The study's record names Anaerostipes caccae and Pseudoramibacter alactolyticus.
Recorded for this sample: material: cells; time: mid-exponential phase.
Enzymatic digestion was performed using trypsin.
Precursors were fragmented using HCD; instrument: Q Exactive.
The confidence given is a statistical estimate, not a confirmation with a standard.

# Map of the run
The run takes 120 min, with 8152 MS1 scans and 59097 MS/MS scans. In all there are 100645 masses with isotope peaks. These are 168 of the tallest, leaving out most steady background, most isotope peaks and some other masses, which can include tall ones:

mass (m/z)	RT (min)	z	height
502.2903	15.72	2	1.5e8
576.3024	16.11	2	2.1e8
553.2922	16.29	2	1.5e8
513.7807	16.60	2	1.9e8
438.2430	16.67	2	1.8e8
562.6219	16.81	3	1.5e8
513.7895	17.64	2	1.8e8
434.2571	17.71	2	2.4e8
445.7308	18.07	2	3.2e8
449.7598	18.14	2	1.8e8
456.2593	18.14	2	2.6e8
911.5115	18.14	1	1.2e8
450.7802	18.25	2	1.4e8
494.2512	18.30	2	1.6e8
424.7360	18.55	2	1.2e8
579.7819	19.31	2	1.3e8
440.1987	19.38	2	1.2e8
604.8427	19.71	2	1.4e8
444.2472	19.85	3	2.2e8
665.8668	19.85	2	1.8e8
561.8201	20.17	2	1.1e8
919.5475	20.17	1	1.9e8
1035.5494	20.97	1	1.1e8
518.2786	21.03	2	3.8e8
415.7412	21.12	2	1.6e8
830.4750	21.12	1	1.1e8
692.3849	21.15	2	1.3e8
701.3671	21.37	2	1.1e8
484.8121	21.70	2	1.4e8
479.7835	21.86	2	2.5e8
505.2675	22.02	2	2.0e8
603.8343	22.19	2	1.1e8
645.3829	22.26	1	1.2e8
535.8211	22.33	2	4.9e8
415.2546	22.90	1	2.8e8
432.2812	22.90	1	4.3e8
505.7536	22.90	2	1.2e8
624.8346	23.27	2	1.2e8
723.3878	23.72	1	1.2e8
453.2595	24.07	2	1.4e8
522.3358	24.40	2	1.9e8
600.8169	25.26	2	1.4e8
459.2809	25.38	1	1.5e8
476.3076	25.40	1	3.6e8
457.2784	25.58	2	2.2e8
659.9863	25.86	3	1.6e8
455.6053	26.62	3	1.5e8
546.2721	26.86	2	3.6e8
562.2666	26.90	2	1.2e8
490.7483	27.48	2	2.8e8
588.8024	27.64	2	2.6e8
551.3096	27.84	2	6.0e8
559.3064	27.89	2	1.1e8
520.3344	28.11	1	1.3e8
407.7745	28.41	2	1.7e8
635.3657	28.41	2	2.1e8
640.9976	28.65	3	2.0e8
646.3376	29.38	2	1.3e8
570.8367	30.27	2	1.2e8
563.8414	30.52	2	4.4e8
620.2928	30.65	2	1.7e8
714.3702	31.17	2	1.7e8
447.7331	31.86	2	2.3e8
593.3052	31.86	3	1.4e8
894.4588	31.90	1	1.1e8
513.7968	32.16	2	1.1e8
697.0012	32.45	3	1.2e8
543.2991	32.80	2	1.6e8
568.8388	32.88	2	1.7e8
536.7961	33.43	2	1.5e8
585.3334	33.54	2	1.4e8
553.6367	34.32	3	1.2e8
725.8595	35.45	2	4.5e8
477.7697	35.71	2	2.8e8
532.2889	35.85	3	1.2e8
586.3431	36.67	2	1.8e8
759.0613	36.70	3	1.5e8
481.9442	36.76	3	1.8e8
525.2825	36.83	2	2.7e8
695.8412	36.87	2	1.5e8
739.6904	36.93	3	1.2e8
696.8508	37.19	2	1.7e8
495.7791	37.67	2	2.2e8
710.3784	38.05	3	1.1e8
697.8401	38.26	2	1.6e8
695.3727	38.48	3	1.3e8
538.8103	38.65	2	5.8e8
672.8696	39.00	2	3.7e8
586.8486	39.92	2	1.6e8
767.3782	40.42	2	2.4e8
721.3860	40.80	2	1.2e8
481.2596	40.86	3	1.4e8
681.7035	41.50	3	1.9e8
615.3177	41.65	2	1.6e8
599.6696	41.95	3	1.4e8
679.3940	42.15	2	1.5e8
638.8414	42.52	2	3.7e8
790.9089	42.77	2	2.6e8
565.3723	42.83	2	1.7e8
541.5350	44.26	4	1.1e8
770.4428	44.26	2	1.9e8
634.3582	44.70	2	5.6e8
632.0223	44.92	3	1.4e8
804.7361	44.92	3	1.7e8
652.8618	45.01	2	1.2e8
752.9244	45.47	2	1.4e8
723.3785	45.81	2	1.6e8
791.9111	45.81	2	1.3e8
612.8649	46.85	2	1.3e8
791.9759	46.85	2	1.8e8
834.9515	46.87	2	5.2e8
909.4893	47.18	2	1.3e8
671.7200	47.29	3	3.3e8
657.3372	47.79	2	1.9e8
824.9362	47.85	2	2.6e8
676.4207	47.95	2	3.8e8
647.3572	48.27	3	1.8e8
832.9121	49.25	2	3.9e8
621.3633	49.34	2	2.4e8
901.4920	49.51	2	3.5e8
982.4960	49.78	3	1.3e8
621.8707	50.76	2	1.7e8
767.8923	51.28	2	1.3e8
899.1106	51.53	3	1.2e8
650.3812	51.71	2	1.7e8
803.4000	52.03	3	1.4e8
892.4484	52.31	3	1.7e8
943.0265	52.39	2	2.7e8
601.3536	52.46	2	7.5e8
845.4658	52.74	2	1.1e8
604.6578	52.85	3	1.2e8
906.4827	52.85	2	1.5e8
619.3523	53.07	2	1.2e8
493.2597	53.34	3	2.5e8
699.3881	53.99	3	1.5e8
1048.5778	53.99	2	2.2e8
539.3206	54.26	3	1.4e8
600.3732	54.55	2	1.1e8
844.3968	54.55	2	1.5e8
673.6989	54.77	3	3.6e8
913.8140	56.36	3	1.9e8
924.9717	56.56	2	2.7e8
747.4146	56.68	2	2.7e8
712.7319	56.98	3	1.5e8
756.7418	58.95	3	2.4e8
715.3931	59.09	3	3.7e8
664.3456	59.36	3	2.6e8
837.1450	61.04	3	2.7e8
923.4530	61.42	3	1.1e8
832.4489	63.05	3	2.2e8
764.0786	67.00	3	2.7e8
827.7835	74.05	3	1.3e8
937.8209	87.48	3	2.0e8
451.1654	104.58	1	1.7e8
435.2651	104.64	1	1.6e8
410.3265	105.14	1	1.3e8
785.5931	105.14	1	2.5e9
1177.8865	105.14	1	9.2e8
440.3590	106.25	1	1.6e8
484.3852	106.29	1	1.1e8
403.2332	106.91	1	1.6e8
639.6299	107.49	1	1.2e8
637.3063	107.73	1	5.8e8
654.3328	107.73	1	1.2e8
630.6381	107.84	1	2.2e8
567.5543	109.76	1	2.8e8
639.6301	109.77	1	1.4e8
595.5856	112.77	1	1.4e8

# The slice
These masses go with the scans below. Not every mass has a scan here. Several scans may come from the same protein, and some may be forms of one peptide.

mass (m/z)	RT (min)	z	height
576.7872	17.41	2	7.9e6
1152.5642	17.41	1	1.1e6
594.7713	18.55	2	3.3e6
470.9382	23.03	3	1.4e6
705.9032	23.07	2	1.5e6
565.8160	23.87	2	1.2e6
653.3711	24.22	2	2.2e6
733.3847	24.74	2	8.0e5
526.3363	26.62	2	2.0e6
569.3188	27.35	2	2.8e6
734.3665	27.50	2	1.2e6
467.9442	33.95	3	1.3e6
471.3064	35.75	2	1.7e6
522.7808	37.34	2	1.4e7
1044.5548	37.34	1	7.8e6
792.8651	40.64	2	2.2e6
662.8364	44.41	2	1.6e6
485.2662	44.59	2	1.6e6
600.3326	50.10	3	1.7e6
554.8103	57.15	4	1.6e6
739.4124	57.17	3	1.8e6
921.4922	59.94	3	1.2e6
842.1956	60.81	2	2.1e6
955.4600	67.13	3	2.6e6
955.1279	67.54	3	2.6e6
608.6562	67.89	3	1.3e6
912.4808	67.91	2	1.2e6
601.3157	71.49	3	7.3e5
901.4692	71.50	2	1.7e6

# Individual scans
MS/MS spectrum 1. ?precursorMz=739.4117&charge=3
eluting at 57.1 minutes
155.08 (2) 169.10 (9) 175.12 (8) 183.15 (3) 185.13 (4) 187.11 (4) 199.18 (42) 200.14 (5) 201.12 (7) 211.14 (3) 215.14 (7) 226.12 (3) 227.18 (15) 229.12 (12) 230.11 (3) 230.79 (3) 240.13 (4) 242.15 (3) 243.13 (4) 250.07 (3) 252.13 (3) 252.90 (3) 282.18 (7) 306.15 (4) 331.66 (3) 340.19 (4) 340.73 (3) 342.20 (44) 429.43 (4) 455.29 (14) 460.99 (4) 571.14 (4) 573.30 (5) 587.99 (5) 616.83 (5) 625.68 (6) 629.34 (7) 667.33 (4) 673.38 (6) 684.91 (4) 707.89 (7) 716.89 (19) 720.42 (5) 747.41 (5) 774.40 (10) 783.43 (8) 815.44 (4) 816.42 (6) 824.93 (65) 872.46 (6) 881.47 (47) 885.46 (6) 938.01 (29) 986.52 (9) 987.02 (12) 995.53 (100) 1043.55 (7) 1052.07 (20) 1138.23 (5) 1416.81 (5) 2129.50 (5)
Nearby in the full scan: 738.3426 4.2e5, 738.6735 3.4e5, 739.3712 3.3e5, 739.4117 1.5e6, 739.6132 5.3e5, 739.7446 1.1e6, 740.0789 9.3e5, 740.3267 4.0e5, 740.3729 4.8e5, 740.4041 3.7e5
Plausible peptides:
1) IIDLITDSIKELDRETVSR [99%]
Annotation: 995.53 is y17^2+, 824.93 is y14^2+, 881.47 is y15^2+, 342.20 is b3, 199.18 is a2, 938.01 is y16^2+, 1052.07 is y18^2+, 716.89 is y12^2+, 227.18 is b2, 455.29 is b4, 229.12 is int ID, 987.02 is y17-17^2+, 774.40 is y13^2+, 986.52 is y17-18^2+, 169.10 is int VS-18, 175.12 is y1, 201.12 is int SI, 707.89 is y12-18^2+, 215.14 is int IT, 1043.55 is y18-17^2+, 673.38 is y11^2+, 816.42 is y14-17^2+, 872.46 is y15-18^2+, 616.83 is y10^2+, 747.41 is y6, 573.30 is y5-18, 243.13 is int EL, 187.11 is int VS

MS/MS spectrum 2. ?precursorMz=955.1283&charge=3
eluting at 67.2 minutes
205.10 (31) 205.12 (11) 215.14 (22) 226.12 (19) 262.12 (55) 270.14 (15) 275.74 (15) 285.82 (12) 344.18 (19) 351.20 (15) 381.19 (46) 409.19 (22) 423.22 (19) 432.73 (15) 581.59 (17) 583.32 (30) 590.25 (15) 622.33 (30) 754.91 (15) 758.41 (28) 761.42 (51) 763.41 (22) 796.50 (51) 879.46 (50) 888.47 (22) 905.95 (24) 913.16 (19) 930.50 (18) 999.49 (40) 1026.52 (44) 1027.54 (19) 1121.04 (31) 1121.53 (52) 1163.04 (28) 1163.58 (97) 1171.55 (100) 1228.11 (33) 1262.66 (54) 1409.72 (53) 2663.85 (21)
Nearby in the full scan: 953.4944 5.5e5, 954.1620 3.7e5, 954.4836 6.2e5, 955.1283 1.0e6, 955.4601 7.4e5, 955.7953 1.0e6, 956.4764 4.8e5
Plausible peptides:
1) GFGFITNESTGEDVFVHFSGIAAEGFK [99%]
Annotation: 1171.55 is y22^2+, 1163.58 is y11, 262.12 is b3, 1262.66 is y12, 1409.72 is y13, 1121.53 is b21^2+, 879.46 is y9, 381.19 is a4, 1026.52 is y10, 999.49 is y19^2+, 1228.11 is y23^2+, 205.10 is b2, 1121.04 is y21^2+, 622.33 is y6, 1163.04 is y22-17^2+, 409.19 is b4, 215.14 is int IT, 754.91 is y14^2+, 351.20 is y3

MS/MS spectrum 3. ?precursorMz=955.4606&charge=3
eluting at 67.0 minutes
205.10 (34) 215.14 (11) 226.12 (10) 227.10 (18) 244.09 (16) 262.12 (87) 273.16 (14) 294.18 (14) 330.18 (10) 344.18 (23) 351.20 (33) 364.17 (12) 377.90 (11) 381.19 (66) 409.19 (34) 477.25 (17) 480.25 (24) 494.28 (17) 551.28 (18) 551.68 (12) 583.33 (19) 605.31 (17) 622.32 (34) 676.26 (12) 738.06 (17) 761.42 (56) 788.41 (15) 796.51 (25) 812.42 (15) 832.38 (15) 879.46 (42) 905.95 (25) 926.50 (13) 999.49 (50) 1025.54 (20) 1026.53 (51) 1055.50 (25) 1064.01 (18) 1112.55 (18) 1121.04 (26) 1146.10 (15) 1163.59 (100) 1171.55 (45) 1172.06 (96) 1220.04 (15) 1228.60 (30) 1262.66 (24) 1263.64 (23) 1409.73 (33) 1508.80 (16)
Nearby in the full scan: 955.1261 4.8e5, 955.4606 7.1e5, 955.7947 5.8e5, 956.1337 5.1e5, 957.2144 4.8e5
Plausible peptides:
1) GFGFITNESTGEDVFVHFSGIAAEGFK with an M+1 precursor [99%]
Annotation: 1163.59 is y11, 1172.06 is y22^2+ iso1, 262.12 is b3, 381.19 is a4, 1026.53 is y10, 999.49 is y19^2+, 1171.55 is y22^2+, 879.46 is y9, 622.32 is y6, 205.10 is b2, 409.19 is b4, 1409.73 is y13, 351.20 is y3, 1121.04 is y21^2+, 1055.50 is y20-17^2+, 1262.66 is y12, 480.25 is y4, 1064.01 is y20^2+, 551.28 is y5, 605.31 is b6-18, 1508.80 is y14, 244.09 is int NE, 294.18 is y2, 215.14 is int IT

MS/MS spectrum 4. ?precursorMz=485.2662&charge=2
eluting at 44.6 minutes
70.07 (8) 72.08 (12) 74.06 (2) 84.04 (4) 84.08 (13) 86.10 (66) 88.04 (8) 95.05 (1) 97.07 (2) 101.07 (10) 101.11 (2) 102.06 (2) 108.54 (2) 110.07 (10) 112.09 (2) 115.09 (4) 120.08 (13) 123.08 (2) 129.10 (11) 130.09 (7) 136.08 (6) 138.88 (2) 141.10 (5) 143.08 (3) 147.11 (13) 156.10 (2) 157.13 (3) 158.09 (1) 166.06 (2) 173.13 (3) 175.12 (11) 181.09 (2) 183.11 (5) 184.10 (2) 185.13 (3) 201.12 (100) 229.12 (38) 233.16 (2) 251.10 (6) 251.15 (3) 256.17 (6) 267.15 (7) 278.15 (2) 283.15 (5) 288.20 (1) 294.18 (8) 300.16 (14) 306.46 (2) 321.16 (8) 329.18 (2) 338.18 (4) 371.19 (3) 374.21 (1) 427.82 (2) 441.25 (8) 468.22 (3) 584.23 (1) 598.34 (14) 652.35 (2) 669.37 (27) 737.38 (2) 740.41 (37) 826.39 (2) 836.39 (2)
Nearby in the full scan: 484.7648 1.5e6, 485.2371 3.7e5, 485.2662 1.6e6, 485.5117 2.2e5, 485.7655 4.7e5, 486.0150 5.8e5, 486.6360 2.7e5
Plausible peptides:
1) DLAAIFYR with an M+1 precursor [98%]
Annotation: 201.12 is a2, 86.10 is imm(L/I), 229.12 is b2, 740.41 is y6, 669.37 is y5, 300.16 is b3, 598.34 is y4, 120.08 is imm(F), 175.12 is y1, 88.04 is a1, 321.16 is y2-17, 136.08 is imm(Y), 256.17 is int LAA, 115.09 is int AA-28, 338.18 is y2, 185.13 is int LA, 157.13 is int LA-28, 468.22 is y3-17, 371.19 is b4, 143.08 is int AA, 112.09 is imm(R-17), 652.35 is y5-17, 158.09 is y1-17

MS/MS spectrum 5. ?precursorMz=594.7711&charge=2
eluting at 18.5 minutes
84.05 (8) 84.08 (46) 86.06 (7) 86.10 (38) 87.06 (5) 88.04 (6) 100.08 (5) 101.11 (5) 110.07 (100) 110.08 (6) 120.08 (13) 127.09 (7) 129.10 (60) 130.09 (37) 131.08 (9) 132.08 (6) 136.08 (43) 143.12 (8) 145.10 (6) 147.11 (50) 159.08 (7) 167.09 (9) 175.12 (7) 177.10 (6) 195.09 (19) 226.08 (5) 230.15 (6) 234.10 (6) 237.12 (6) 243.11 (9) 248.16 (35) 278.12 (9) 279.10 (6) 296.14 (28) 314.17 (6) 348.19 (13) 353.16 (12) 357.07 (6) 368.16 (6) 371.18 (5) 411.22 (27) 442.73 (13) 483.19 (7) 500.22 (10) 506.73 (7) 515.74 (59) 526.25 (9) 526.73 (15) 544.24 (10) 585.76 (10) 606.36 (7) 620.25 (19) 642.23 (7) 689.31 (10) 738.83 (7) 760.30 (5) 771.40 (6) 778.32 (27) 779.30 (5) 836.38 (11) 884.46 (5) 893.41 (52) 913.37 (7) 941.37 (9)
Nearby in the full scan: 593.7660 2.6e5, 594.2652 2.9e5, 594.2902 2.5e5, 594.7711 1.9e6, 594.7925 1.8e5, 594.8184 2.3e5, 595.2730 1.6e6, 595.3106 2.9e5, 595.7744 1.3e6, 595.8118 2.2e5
Plausible peptides:
1) TGHGFYDYTK [99%]
Annotation: 110.07 is imm(H), 129.10 is y1-18, 515.74 is y8^2+, 893.41 is y7, 147.11 is y1, 84.08 is imm(K-17), 136.08 is imm(Y), 130.09 is y1-17, 248.16 is y2, 296.14 is b3, 778.32 is b7, 411.22 is y3, 195.09 is int GH, 120.08 is imm(F), 353.16 is b4, 836.38 is y6, 689.31 is y5, 500.22 is b5, 544.24 is y9^2+, 585.76 is p-18^2+, 167.09 is int GH-28, 526.25 is y4, 278.12 is b3-18, 131.08 is a2, 941.37 is b8, 159.08 is b2, 483.19 is int GFYD, 506.73 is y8-18^2+, 368.16 is int GFY, 279.10 is int YD, 88.04 is imm(D), 230.15 is y2-18, 760.30 is b7-18, 101.11 is imm(K)

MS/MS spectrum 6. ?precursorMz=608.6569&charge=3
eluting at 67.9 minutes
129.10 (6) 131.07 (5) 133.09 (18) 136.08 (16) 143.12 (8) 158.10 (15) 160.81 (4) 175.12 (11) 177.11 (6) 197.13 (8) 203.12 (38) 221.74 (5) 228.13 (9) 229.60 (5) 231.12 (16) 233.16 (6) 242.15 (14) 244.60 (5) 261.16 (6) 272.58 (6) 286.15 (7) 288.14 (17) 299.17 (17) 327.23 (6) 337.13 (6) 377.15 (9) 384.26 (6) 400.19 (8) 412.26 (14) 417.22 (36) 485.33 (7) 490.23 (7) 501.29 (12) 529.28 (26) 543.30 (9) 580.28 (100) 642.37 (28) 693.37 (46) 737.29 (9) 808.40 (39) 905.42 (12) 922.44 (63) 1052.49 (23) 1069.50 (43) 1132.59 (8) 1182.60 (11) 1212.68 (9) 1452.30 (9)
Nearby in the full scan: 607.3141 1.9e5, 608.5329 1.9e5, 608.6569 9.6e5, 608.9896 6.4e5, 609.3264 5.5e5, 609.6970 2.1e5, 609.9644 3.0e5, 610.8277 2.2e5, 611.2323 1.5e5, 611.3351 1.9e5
Plausible peptides:
1) MVGIGAIIFNDLYNQR [99%]
Annotation: 580.28 is y4, 922.44 is y7, 693.37 is y5, 1069.50 is y8, 808.40 is y6, 203.12 is a2, 417.22 is y3, 642.37 is b7, 529.28 is b6, 1052.49 is y8-17, 288.14 is b3, 299.17 is int GIGA, 136.08 is imm(Y), 231.12 is b2, 242.15 is int IGA, 501.29 is a6, 905.42 is y7-17, 1182.60 is y9, 175.12 is y1, 228.13 is int GIG, 377.15 is int FND, 400.19 is y3-17, 286.15 is y2-17, 233.16 is int IF-28, 261.16 is int IF

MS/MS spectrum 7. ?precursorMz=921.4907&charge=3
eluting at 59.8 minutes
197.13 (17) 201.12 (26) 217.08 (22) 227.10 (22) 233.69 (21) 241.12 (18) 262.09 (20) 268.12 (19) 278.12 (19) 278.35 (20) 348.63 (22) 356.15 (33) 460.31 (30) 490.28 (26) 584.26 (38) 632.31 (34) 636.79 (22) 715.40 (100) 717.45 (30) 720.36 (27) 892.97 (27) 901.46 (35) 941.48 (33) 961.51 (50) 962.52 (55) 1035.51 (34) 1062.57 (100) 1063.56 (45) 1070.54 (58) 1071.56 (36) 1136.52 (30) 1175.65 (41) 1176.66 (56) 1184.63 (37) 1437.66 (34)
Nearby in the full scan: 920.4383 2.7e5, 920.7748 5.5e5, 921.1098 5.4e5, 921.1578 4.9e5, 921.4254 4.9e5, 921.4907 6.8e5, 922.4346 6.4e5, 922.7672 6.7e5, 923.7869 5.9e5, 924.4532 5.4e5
Plausible peptides:
1) KTGITDVPEEIDSSLLTDEASVSLLK with an M+2 precursor [90%]
Annotation: 1062.57 is y10, 715.40 is b7, 1070.54 is b10, 962.52 is y9 iso1, 961.51 is y9, 1175.65 is y11, 584.26 is int PEEID, 901.46 is y17-18^2+, 941.48 is b9, 356.15 is int PEE, 717.45 is y7, 460.31 is y4

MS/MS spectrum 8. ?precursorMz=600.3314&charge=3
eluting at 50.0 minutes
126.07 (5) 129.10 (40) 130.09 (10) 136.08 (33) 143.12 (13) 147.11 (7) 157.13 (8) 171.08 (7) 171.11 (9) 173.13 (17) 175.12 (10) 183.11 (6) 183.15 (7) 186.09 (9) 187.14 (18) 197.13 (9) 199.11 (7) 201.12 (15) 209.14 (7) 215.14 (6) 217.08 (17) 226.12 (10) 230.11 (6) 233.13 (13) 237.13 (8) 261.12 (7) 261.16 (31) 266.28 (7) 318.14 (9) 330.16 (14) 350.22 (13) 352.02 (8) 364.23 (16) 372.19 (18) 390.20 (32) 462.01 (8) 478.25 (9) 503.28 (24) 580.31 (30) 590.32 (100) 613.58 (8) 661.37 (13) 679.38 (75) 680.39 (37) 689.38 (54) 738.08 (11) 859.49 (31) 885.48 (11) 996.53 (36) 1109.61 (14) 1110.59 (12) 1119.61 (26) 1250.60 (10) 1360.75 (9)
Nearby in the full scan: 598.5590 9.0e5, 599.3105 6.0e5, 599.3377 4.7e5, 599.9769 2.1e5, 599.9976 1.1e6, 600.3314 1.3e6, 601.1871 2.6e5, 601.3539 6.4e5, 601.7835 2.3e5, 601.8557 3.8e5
Plausible peptides:
1) TDLIHVPYGLVSLEGGK with an M+1 precursor [99%]
Annotation: 590.32 is y6, 679.38 is b6, 689.38 is y7, 129.10 is y1-18, 996.53 is b9, 136.08 is imm(Y), 390.20 is y4, 261.16 is y3, 859.49 is y9, 580.31 is b5, 1119.61 is y11, 503.28 is y5, 372.19 is y4-18, 217.08 is b2, 173.13 is int SL-28, 364.23 is int LIH, 201.12 is int SL, 330.16 is b3, 1109.61 is b10, 143.12 is int GL-28, 661.37 is b6-18, 233.13 is int PY-28, 350.22 is int IHV, 130.09 is y1-17, 197.13 is int VP, 318.14 is int PYG, 171.11 is int GL, 237.13 is int HV, 147.11 is y1, 209.14 is int HV-28, 261.12 is int PY, 183.11 is int SL-18

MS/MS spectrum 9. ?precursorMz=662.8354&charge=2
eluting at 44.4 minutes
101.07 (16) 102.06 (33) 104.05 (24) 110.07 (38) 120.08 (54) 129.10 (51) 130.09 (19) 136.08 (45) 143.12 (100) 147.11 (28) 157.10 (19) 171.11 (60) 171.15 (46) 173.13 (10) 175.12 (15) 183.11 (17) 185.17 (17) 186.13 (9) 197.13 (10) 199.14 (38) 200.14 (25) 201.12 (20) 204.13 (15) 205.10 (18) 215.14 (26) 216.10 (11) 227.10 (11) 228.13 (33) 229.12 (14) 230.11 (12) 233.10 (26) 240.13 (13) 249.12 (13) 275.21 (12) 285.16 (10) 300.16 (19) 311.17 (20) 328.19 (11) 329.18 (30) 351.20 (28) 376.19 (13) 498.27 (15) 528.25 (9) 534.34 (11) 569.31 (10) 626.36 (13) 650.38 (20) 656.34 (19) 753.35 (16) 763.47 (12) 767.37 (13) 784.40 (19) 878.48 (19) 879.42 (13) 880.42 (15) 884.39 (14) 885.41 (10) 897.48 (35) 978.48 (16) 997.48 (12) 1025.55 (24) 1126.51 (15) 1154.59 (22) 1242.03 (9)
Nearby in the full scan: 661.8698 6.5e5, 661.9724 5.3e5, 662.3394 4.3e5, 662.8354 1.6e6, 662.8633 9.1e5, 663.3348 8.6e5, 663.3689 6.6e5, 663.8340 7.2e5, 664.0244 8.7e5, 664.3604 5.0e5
Plausible peptides:
1) VVELMGYEWAK [99%]
Annotation: 129.10 is y1-18, 171.15 is a2, 136.08 is imm(Y), 199.14 is b2, 102.06 is imm(E), 147.11 is y1, 200.14 is y2-18, 104.05 is imm(M), 201.12 is y2-17, 130.09 is y1-17, 753.35 is y6, 1126.51 is y9, 884.39 is y7, 997.48 is y8, 328.19 is b3

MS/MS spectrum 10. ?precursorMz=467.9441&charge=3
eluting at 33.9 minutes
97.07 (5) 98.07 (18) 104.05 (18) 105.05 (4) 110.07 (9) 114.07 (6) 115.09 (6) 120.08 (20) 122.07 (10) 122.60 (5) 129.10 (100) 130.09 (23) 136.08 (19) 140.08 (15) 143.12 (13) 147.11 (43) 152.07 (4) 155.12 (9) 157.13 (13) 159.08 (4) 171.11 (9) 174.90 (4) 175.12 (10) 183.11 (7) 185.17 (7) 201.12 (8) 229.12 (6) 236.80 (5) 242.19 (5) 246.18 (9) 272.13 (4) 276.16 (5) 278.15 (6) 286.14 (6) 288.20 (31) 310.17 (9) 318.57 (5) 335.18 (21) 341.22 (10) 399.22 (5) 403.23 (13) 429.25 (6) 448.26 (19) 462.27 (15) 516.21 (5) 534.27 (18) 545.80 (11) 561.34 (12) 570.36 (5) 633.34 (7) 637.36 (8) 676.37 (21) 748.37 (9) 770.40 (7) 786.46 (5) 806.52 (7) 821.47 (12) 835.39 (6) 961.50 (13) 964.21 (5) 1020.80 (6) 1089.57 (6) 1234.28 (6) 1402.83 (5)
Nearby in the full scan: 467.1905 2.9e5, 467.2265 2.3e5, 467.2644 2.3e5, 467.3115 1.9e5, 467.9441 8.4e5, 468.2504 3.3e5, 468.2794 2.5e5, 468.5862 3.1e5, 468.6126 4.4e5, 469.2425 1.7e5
Plausible peptides:
1) KAIKDGLDLLGMK [99%]
Annotation: 129.10 is y1-18, 147.11 is y1, 130.09 is y1-17, 335.18 is y3, 676.37 is y6, 448.26 is y4, 104.05 is imm(M), 462.27 is p-17^3+, 961.50 is y9, 561.34 is y5, 637.36 is y12^2+, 183.11 is b2-17, 278.15 is y2, 286.14 is int DGL, 399.22 is int GLDL

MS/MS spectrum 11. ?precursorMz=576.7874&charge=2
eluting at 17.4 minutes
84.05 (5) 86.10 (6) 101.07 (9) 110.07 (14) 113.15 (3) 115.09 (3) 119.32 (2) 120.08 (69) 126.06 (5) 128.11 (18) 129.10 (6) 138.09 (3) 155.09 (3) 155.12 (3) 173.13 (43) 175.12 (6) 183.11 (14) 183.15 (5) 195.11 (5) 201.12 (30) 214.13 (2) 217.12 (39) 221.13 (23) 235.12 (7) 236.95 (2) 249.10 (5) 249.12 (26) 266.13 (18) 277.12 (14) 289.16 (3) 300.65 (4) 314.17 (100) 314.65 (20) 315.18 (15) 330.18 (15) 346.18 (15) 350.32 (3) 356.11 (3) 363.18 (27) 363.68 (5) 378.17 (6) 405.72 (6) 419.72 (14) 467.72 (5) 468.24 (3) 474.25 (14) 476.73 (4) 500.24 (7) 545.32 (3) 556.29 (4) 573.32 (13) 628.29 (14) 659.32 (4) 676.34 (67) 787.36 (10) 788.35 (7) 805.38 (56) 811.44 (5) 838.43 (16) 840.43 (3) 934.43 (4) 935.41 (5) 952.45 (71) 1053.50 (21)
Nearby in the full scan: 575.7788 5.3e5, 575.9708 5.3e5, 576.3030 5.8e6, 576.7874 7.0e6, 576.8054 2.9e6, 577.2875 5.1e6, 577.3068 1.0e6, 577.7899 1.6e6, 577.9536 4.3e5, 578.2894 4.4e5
Plausible peptides:
1) VTFETTQGNR [99%]
Annotation: 952.45 is y8, 120.08 is imm(F), 676.34 is y6, 805.38 is y7, 173.13 is a2, 201.12 is b2, 249.12 is int TF, 221.13 is int TF-28, 1053.50 is y9, 346.18 is y3, 330.18 is b3-18, 277.12 is int FE, 474.25 is y4, 183.11 is b2-18, 787.36 is y7-18, 101.07 is imm(Q), 788.35 is y7-17, 175.12 is y1, 378.17 is int TFE, 84.05 is imm(E-18), 467.72 is y8-18^2+, 934.43 is y8-18, 476.73 is y8^2+, 289.16 is y2

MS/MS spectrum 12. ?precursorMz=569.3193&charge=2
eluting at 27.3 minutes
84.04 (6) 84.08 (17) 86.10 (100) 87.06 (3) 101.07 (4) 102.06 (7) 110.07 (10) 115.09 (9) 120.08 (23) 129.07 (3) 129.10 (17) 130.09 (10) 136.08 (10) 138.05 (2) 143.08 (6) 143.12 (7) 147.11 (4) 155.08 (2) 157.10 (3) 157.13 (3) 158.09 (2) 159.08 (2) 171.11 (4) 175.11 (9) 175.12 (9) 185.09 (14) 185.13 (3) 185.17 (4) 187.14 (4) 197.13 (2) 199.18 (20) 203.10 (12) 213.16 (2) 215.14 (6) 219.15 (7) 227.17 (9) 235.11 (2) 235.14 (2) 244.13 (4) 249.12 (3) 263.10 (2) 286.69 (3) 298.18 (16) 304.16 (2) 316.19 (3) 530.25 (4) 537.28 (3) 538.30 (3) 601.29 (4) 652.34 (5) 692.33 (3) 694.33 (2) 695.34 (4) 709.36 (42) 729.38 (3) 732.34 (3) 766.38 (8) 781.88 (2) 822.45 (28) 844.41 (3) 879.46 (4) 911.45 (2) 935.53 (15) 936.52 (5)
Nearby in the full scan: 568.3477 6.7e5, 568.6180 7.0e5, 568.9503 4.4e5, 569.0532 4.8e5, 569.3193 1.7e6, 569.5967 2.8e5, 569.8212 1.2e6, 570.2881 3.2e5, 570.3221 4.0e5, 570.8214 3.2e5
Plausible peptides:
1) TTLIGNSIYR [99%]
Annotation: 86.10 is imm(L/I), 709.36 is y6, 822.45 is y7, 199.18 is int LI-28, 298.18 is b3-18, 935.53 is y8, 185.09 is b2-18, 203.10 is b2, 136.08 is imm(Y), 175.12 is y1, 175.11 is a2, 227.17 is int LI, 143.12 is int IG-28, 215.14 is int TL, 652.34 is y5, 187.14 is int TL-28, 171.11 is int IG, 316.19 is b3, 87.06 is imm(N), 692.33 is y6-17, 538.30 is y4, 158.09 is y1-17, 197.13 is int TL-18

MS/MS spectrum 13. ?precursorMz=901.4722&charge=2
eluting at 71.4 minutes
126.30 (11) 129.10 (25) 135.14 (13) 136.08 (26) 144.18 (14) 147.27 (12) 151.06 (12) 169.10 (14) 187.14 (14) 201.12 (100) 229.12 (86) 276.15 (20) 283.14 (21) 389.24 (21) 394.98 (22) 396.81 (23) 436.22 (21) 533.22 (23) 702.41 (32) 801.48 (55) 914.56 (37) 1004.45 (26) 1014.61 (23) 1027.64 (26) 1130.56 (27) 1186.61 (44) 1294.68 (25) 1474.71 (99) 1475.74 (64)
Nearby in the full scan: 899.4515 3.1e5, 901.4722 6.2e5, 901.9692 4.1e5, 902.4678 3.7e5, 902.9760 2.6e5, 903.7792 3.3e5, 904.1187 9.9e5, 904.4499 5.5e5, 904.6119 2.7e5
Plausible peptides:
1) DLVGDC(+57.02)DLIVEAILEK [90%]
Annotation: 201.12 is a2, 229.12 is b2, 801.48 is y7, 914.56 is y8, 702.41 is y6, 1027.64 is y9, 129.10 is y1-18, 389.24 is y3, 276.15 is y2

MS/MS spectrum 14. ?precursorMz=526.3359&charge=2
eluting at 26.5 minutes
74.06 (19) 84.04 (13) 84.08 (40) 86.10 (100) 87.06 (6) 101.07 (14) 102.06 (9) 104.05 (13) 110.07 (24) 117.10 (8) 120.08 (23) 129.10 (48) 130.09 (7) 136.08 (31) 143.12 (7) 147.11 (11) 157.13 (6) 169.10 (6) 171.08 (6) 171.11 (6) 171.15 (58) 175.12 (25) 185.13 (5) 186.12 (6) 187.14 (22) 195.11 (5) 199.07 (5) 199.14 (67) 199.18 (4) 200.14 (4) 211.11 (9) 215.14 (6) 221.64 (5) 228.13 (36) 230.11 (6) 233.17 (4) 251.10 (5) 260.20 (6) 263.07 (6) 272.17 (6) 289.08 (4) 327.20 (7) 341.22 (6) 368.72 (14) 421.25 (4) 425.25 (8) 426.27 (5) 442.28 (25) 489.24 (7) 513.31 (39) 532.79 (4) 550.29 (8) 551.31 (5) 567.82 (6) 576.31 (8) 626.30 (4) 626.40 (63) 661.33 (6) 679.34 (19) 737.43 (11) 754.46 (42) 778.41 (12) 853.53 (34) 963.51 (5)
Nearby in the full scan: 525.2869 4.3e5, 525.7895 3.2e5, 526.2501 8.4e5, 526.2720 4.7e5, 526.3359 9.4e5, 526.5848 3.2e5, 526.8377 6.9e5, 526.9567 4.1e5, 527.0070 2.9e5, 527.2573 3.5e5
Plausible peptides:
1) VVVQIAPAVR [99%]
Annotation: 86.10 is imm(L/I), 199.14 is b2, 626.40 is y6, 171.15 is a2, 754.46 is y7, 513.31 is y5, 228.13 is int VQ, 853.53 is y8, 175.12 is y1, 442.28 is y4, 101.07 is imm(Q), 84.04 is imm(Q-17), 737.43 is y7-17, 425.25 is y4-17, 327.20 is int VVQ, 143.12 is int AV-28, 157.13 is int IA-28, 169.10 is int AP, 341.22 is int VQI, 171.11 is int AV, 426.27 is b4, 185.13 is int IA, 200.14 is int VQ-28

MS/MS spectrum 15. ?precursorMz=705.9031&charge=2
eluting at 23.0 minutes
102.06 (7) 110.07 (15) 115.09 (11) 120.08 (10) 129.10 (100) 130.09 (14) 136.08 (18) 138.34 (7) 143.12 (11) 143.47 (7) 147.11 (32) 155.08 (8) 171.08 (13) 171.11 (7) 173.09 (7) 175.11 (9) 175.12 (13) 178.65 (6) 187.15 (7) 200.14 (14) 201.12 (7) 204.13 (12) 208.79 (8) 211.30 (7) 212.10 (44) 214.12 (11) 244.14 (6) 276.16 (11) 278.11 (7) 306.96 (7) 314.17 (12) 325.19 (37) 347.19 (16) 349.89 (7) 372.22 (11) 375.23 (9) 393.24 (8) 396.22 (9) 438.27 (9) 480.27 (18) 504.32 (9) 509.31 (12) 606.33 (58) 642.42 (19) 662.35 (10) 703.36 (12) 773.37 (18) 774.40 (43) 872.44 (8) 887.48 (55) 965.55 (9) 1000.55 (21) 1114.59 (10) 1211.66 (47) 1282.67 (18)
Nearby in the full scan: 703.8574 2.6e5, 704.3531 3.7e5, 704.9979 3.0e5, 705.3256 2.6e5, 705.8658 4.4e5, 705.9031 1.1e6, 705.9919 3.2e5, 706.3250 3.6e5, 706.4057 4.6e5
Plausible peptides:
1) KAPNIIAQEVAEK [99%]
Annotation: 129.10 is y1-18, 606.33 is y11^2+, 887.48 is y8, 1211.66 is y11, 774.40 is y7, 325.19 is int PNI, 147.11 is y1, 1000.55 is y9, 347.19 is y3, 200.14 is b2, 130.09 is y1-17, 509.31 is int PNIIA, 703.36 is y6, 276.16 is y2, 1114.59 is y10, 396.22 is int APNI, 438.27 is int PNII, 965.55 is b9, 102.06 is imm(E)

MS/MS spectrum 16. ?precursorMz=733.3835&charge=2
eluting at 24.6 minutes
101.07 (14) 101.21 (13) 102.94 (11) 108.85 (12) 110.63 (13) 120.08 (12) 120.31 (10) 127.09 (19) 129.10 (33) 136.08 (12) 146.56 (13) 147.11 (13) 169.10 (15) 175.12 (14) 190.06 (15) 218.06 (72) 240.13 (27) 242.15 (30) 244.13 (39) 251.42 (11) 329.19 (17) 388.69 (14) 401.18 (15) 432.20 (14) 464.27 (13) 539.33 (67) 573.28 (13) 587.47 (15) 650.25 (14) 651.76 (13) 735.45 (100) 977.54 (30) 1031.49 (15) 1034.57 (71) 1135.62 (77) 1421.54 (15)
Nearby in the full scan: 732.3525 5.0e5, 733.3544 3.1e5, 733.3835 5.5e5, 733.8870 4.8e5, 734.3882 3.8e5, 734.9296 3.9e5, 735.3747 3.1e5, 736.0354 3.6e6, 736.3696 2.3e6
Plausible peptides:
1) GC(+57.02)ITGGGQPVPIGPR [99%]
Annotation: 735.45 is y7, 1135.62 is y12, 218.06 is b2, 1034.57 is y11, 539.33 is y5, 977.54 is y10, 329.19 is y3, 190.06 is a2, 432.20 is b4, 175.12 is y1

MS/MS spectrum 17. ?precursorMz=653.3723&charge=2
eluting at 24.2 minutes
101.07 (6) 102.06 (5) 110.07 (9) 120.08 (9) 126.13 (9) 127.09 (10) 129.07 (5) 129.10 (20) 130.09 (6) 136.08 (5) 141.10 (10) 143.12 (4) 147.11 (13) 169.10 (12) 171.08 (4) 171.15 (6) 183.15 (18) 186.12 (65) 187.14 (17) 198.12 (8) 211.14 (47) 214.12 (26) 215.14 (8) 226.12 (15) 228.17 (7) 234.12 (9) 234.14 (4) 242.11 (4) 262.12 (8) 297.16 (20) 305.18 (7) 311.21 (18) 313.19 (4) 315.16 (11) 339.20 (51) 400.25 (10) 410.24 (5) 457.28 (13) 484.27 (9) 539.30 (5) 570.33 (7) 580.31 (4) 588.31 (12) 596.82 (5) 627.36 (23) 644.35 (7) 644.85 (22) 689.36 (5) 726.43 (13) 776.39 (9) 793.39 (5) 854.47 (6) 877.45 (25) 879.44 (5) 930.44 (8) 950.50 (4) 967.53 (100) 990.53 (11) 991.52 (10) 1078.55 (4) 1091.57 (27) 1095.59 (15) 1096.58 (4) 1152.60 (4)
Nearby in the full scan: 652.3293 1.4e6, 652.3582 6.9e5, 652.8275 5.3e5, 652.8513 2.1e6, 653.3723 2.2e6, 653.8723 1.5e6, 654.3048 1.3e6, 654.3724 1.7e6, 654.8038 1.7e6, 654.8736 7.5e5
Plausible peptides: unassigned
Part of the spectrum fits: NVTITSTMGPGVK, charge 2, m/z 652.85; its peaks: 147.11 is y1, 214.12 is b2, 315.16 is b3, 400.25 is y4, 457.28 is y5, 588.31 is y6, 877.45 is y9, 990.53 is y10, 1091.57 is y11

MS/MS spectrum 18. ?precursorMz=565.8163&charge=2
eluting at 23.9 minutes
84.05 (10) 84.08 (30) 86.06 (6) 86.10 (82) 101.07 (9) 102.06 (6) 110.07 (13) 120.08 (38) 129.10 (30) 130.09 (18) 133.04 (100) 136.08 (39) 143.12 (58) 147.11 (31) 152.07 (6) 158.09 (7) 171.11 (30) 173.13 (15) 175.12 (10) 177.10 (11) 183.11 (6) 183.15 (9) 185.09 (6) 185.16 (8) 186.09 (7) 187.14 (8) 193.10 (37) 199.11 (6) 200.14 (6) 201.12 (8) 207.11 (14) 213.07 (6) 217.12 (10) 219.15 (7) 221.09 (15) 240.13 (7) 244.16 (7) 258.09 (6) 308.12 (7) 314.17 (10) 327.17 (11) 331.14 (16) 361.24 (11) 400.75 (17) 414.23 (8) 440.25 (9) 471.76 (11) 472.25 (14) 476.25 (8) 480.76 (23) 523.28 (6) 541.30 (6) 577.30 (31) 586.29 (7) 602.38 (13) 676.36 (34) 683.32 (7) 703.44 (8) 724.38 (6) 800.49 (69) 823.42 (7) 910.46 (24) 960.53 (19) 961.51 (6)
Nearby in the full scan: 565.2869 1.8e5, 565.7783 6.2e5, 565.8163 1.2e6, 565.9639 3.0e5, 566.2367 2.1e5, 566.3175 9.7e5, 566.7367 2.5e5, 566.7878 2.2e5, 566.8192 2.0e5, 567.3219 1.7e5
Plausible peptides:
1) AVC(+57.02)PTGAITIK [99%]
Annotation: 133.04 is imm(C(cam)), 86.10 is imm(L/I), 800.49 is y8, 143.12 is a2, 147.11 is y1, 171.11 is b2, 84.08 is imm(K-17), 129.10 is y1-18, 480.76 is y9^2+, 960.53 is y9, 130.09 is y1-17, 400.75 is y8^2+, 331.14 is b3, 472.25 is y9-17^2+, 602.38 is y6, 471.76 is y9-18^2+, 361.24 is y3, 327.17 is int PTGA, 440.25 is int PTGAI, 703.44 is y7, 541.30 is int PTGAIT

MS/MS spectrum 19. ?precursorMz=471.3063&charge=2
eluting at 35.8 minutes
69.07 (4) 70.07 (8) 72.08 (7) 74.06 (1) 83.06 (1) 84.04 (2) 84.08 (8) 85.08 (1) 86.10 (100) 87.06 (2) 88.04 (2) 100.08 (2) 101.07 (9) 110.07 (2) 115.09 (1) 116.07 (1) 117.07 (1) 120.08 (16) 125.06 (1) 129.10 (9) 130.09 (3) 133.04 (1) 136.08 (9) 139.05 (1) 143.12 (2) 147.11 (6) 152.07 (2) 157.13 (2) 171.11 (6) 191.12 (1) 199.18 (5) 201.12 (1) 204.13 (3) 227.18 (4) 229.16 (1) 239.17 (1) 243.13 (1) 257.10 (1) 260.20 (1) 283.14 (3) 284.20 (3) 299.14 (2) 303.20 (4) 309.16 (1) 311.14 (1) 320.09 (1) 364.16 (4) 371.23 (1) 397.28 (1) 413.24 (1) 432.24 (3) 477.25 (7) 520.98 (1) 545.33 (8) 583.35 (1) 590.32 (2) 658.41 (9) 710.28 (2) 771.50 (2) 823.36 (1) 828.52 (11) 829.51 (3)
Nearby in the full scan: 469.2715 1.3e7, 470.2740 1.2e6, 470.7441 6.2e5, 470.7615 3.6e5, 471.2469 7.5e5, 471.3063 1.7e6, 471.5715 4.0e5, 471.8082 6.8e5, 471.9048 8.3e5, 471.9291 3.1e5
Plausible peptides:
1) IGIILEGVK [99%]
Annotation: 86.10 is imm(L/I), 828.52 is y8, 129.10 is y1-18, 658.41 is y6, 545.33 is y5, 84.08 is imm(K-17), 72.08 is imm(V), 147.11 is y1, 171.11 is b2, 199.18 is int II-28, 227.18 is int II, 303.20 is y3, 432.24 is y4, 284.20 is b3, 130.09 is y1-17, 771.50 is y7, 143.12 is a2, 84.04 is imm(E-18), 397.28 is b4, 413.24 is int ILEG, 229.16 is y2-17, 243.13 is int LE

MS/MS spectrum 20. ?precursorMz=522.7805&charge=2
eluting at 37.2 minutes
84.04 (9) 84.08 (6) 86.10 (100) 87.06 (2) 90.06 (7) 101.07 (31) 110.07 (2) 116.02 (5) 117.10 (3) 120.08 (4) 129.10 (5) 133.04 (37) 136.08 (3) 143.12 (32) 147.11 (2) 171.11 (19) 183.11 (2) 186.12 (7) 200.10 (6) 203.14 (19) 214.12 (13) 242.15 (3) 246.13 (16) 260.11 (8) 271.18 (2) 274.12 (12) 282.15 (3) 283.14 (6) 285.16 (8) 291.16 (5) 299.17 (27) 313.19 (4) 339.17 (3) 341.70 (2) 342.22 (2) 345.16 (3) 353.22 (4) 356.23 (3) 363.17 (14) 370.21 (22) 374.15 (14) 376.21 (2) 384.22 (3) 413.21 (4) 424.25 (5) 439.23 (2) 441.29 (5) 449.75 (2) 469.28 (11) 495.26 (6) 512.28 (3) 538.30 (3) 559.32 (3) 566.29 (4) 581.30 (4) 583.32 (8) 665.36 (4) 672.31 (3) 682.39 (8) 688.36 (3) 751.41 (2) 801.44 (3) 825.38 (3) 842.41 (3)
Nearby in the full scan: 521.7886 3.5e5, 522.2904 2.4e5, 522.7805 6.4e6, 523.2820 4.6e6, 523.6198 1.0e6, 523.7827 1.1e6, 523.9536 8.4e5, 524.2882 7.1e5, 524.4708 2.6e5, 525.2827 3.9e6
Plausible peptides:
1) GLQAVNVC(+57.02)LA [99%]
Annotation: 86.10 is imm(L/I), 133.04 is imm(C(cam)), 143.12 is a2, 101.07 is imm(Q), 299.17 is b3, 370.21 is b4, 203.14 is y2, 171.11 is b2, 246.13 is int C(+57.02)L-28, 363.17 is y3, 374.15 is int NVC(+57.02), 214.12 is int VN, 274.12 is int C(+57.02)L, 469.28 is b5, 84.04 is imm(Q-17), 682.39 is b7, 260.11 is int VC(+57.02), 583.32 is b6, 285.16 is int AVN, 90.06 is y1, 186.12 is int VN-28, 200.10 is int QA, 441.29 is a5, 665.36 is b7-17, 566.29 is b6-17, 413.21 is int QAVN, 313.19 is int LQA, 282.15 is b3-17, 345.16 is y3-18, 242.15 is int LQ, 384.22 is int AVNV, 87.06 is imm(N), 271.18 is a3, 342.22 is a4

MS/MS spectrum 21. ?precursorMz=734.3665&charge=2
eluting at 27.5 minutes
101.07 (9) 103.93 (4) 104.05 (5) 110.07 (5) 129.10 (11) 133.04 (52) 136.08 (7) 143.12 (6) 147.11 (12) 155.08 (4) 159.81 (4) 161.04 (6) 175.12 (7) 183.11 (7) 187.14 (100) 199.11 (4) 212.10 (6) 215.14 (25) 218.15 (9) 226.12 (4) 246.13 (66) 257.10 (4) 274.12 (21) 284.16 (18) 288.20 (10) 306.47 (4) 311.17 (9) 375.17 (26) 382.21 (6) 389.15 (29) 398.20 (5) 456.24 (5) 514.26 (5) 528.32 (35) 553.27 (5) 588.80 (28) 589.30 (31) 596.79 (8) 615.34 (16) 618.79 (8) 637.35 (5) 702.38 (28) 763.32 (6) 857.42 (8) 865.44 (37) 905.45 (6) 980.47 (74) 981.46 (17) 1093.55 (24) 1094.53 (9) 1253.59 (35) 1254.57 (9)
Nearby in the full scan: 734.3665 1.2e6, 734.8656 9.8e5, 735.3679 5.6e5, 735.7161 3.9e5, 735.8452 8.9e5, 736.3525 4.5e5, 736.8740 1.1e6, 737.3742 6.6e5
Plausible peptides:
1) TIC(+57.02)IDYSSPNVAK [99%]
Annotation: 187.14 is a2, 980.47 is y9, 246.13 is int IC(+57.02)-28, 133.04 is imm(C(cam)), 865.44 is y8, 528.32 is y5, 1253.59 is y11, 389.15 is int C(+57.02)ID, 702.38 is y7, 375.17 is b3, 215.14 is b2, 1093.55 is y10, 274.12 is int IC(+57.02), 615.34 is y6, 147.11 is y1, 129.10 is y1-18, 311.17 is int PNV, 218.15 is y2, 618.79 is y11-17^2+, 136.08 is imm(Y), 382.21 is int PNVA, 212.10 is int PN

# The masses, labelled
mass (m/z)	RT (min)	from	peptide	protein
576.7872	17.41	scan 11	VTFETTQGNR	Cold-shock DNA-binding domain protein (B0MEQ0)
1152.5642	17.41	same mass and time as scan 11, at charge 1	VTFETTQGNR	Cold-shock DNA-binding domain protein (B0MEQ0)
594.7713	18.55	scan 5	TGHGFYDYTK	3-hydroxybutyryl-CoA dehydrogenase (E6MHW0)
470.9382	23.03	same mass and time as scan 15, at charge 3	KAPNIIAQEVAEK	argS
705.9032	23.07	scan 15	KAPNIIAQEVAEK	argS
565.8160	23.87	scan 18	AVC(+57.02)PTGAITIK	Hydrogenase, Fe-only (B0MDF8)
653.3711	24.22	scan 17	no label	-
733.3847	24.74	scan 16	GC(+57.02)ITGGGQPVPIGPR	Hydrogenase, Fe-only (B0MDF8)
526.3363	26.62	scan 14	VVVQIAPAVR	Hydrogenase, Fe-only (B0MDF8)
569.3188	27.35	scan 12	TTLIGNSIYR	argS
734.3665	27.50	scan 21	TIC(+57.02)IDYSSPNVAK	argS
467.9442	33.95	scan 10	KAIKDGLDLLGMK	argS
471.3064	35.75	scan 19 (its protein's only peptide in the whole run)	IGIILEGVK	Cof-like hydrolase (B0MIJ5) (rests on one peptide)
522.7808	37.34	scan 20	GLQAVNVC(+57.02)LA	Cold-shock DNA-binding domain protein (B0MEQ0)
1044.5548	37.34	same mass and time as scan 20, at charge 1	GLQAVNVC(+57.02)LA	Cold-shock DNA-binding domain protein (B0MEQ0)
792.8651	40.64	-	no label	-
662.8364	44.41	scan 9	VVELMGYEWAK	argS
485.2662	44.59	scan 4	DLAAIFYR with an M+1 precursor	argS
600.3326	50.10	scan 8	TDLIHVPYGLVSLEGGK with an M+1 precursor	argS
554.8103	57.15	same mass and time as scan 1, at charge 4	IIDLITDSIKELDRETVSR	argS
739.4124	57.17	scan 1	IIDLITDSIKELDRETVSR	argS
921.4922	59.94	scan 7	KTGITDVPEEIDSSLLTDEASVSLLK with an M+2 precursor	argS
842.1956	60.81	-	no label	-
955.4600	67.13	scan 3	GFGFITNESTGEDVFVHFSGIAAEGFK with an M+1 precursor	Cold-shock DNA-binding domain protein (B0MEQ0)
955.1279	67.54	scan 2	GFGFITNESTGEDVFVHFSGIAAEGFK	Cold-shock DNA-binding domain protein (B0MEQ0)
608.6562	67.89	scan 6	MVGIGAIIFNDLYNQR	argS
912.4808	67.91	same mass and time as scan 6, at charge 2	MVGIGAIIFNDLYNQR	argS
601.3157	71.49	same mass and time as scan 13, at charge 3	DLVGDC(+57.02)DLIVEAILEK	3-hydroxybutyryl-CoA dehydrogenase (E6MHW0)
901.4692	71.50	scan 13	DLVGDC(+57.02)DLIVEAILEK	3-hydroxybutyryl-CoA dehydrogenase (E6MHW0)

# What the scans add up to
- Scans 1, 4, 6, 7, 8, 9, 10, 12, 15 and 21: 10 peptides of Arginine--tRNA ligase (argS, B0MH50, Anaerostipes caccae). These scans cover residues 5-23, 49-61, 110-122, 131-140, 307-314, 341-368, 410-425, 460-485 and 546-558 of its 563 residues.
- Scans 2, 3, 11 and 20: 3 peptides of Cold-shock DNA-binding domain protein (ANACAC_02047, B0MEQ0, Anaerostipes caccae). These scans cover residues 38-64 and 72-91 of its 91 residues.
- Scans 5 and 13: 2 peptides of 3-hydroxybutyryl-CoA dehydrogenase (HMP0721_1665, E6MHW0, Pseudoramibacter alactolyticus). These scans cover residues 77-92 and 272-281 of its 281 residues.
- Scans 14, 16 and 18: 3 peptides of Hydrogenase, Fe-only (ANACAC_01601, B0MDF8, Anaerostipes caccae). These scans cover residues 150-160, 177-186 and 454-468 of its 515 residues.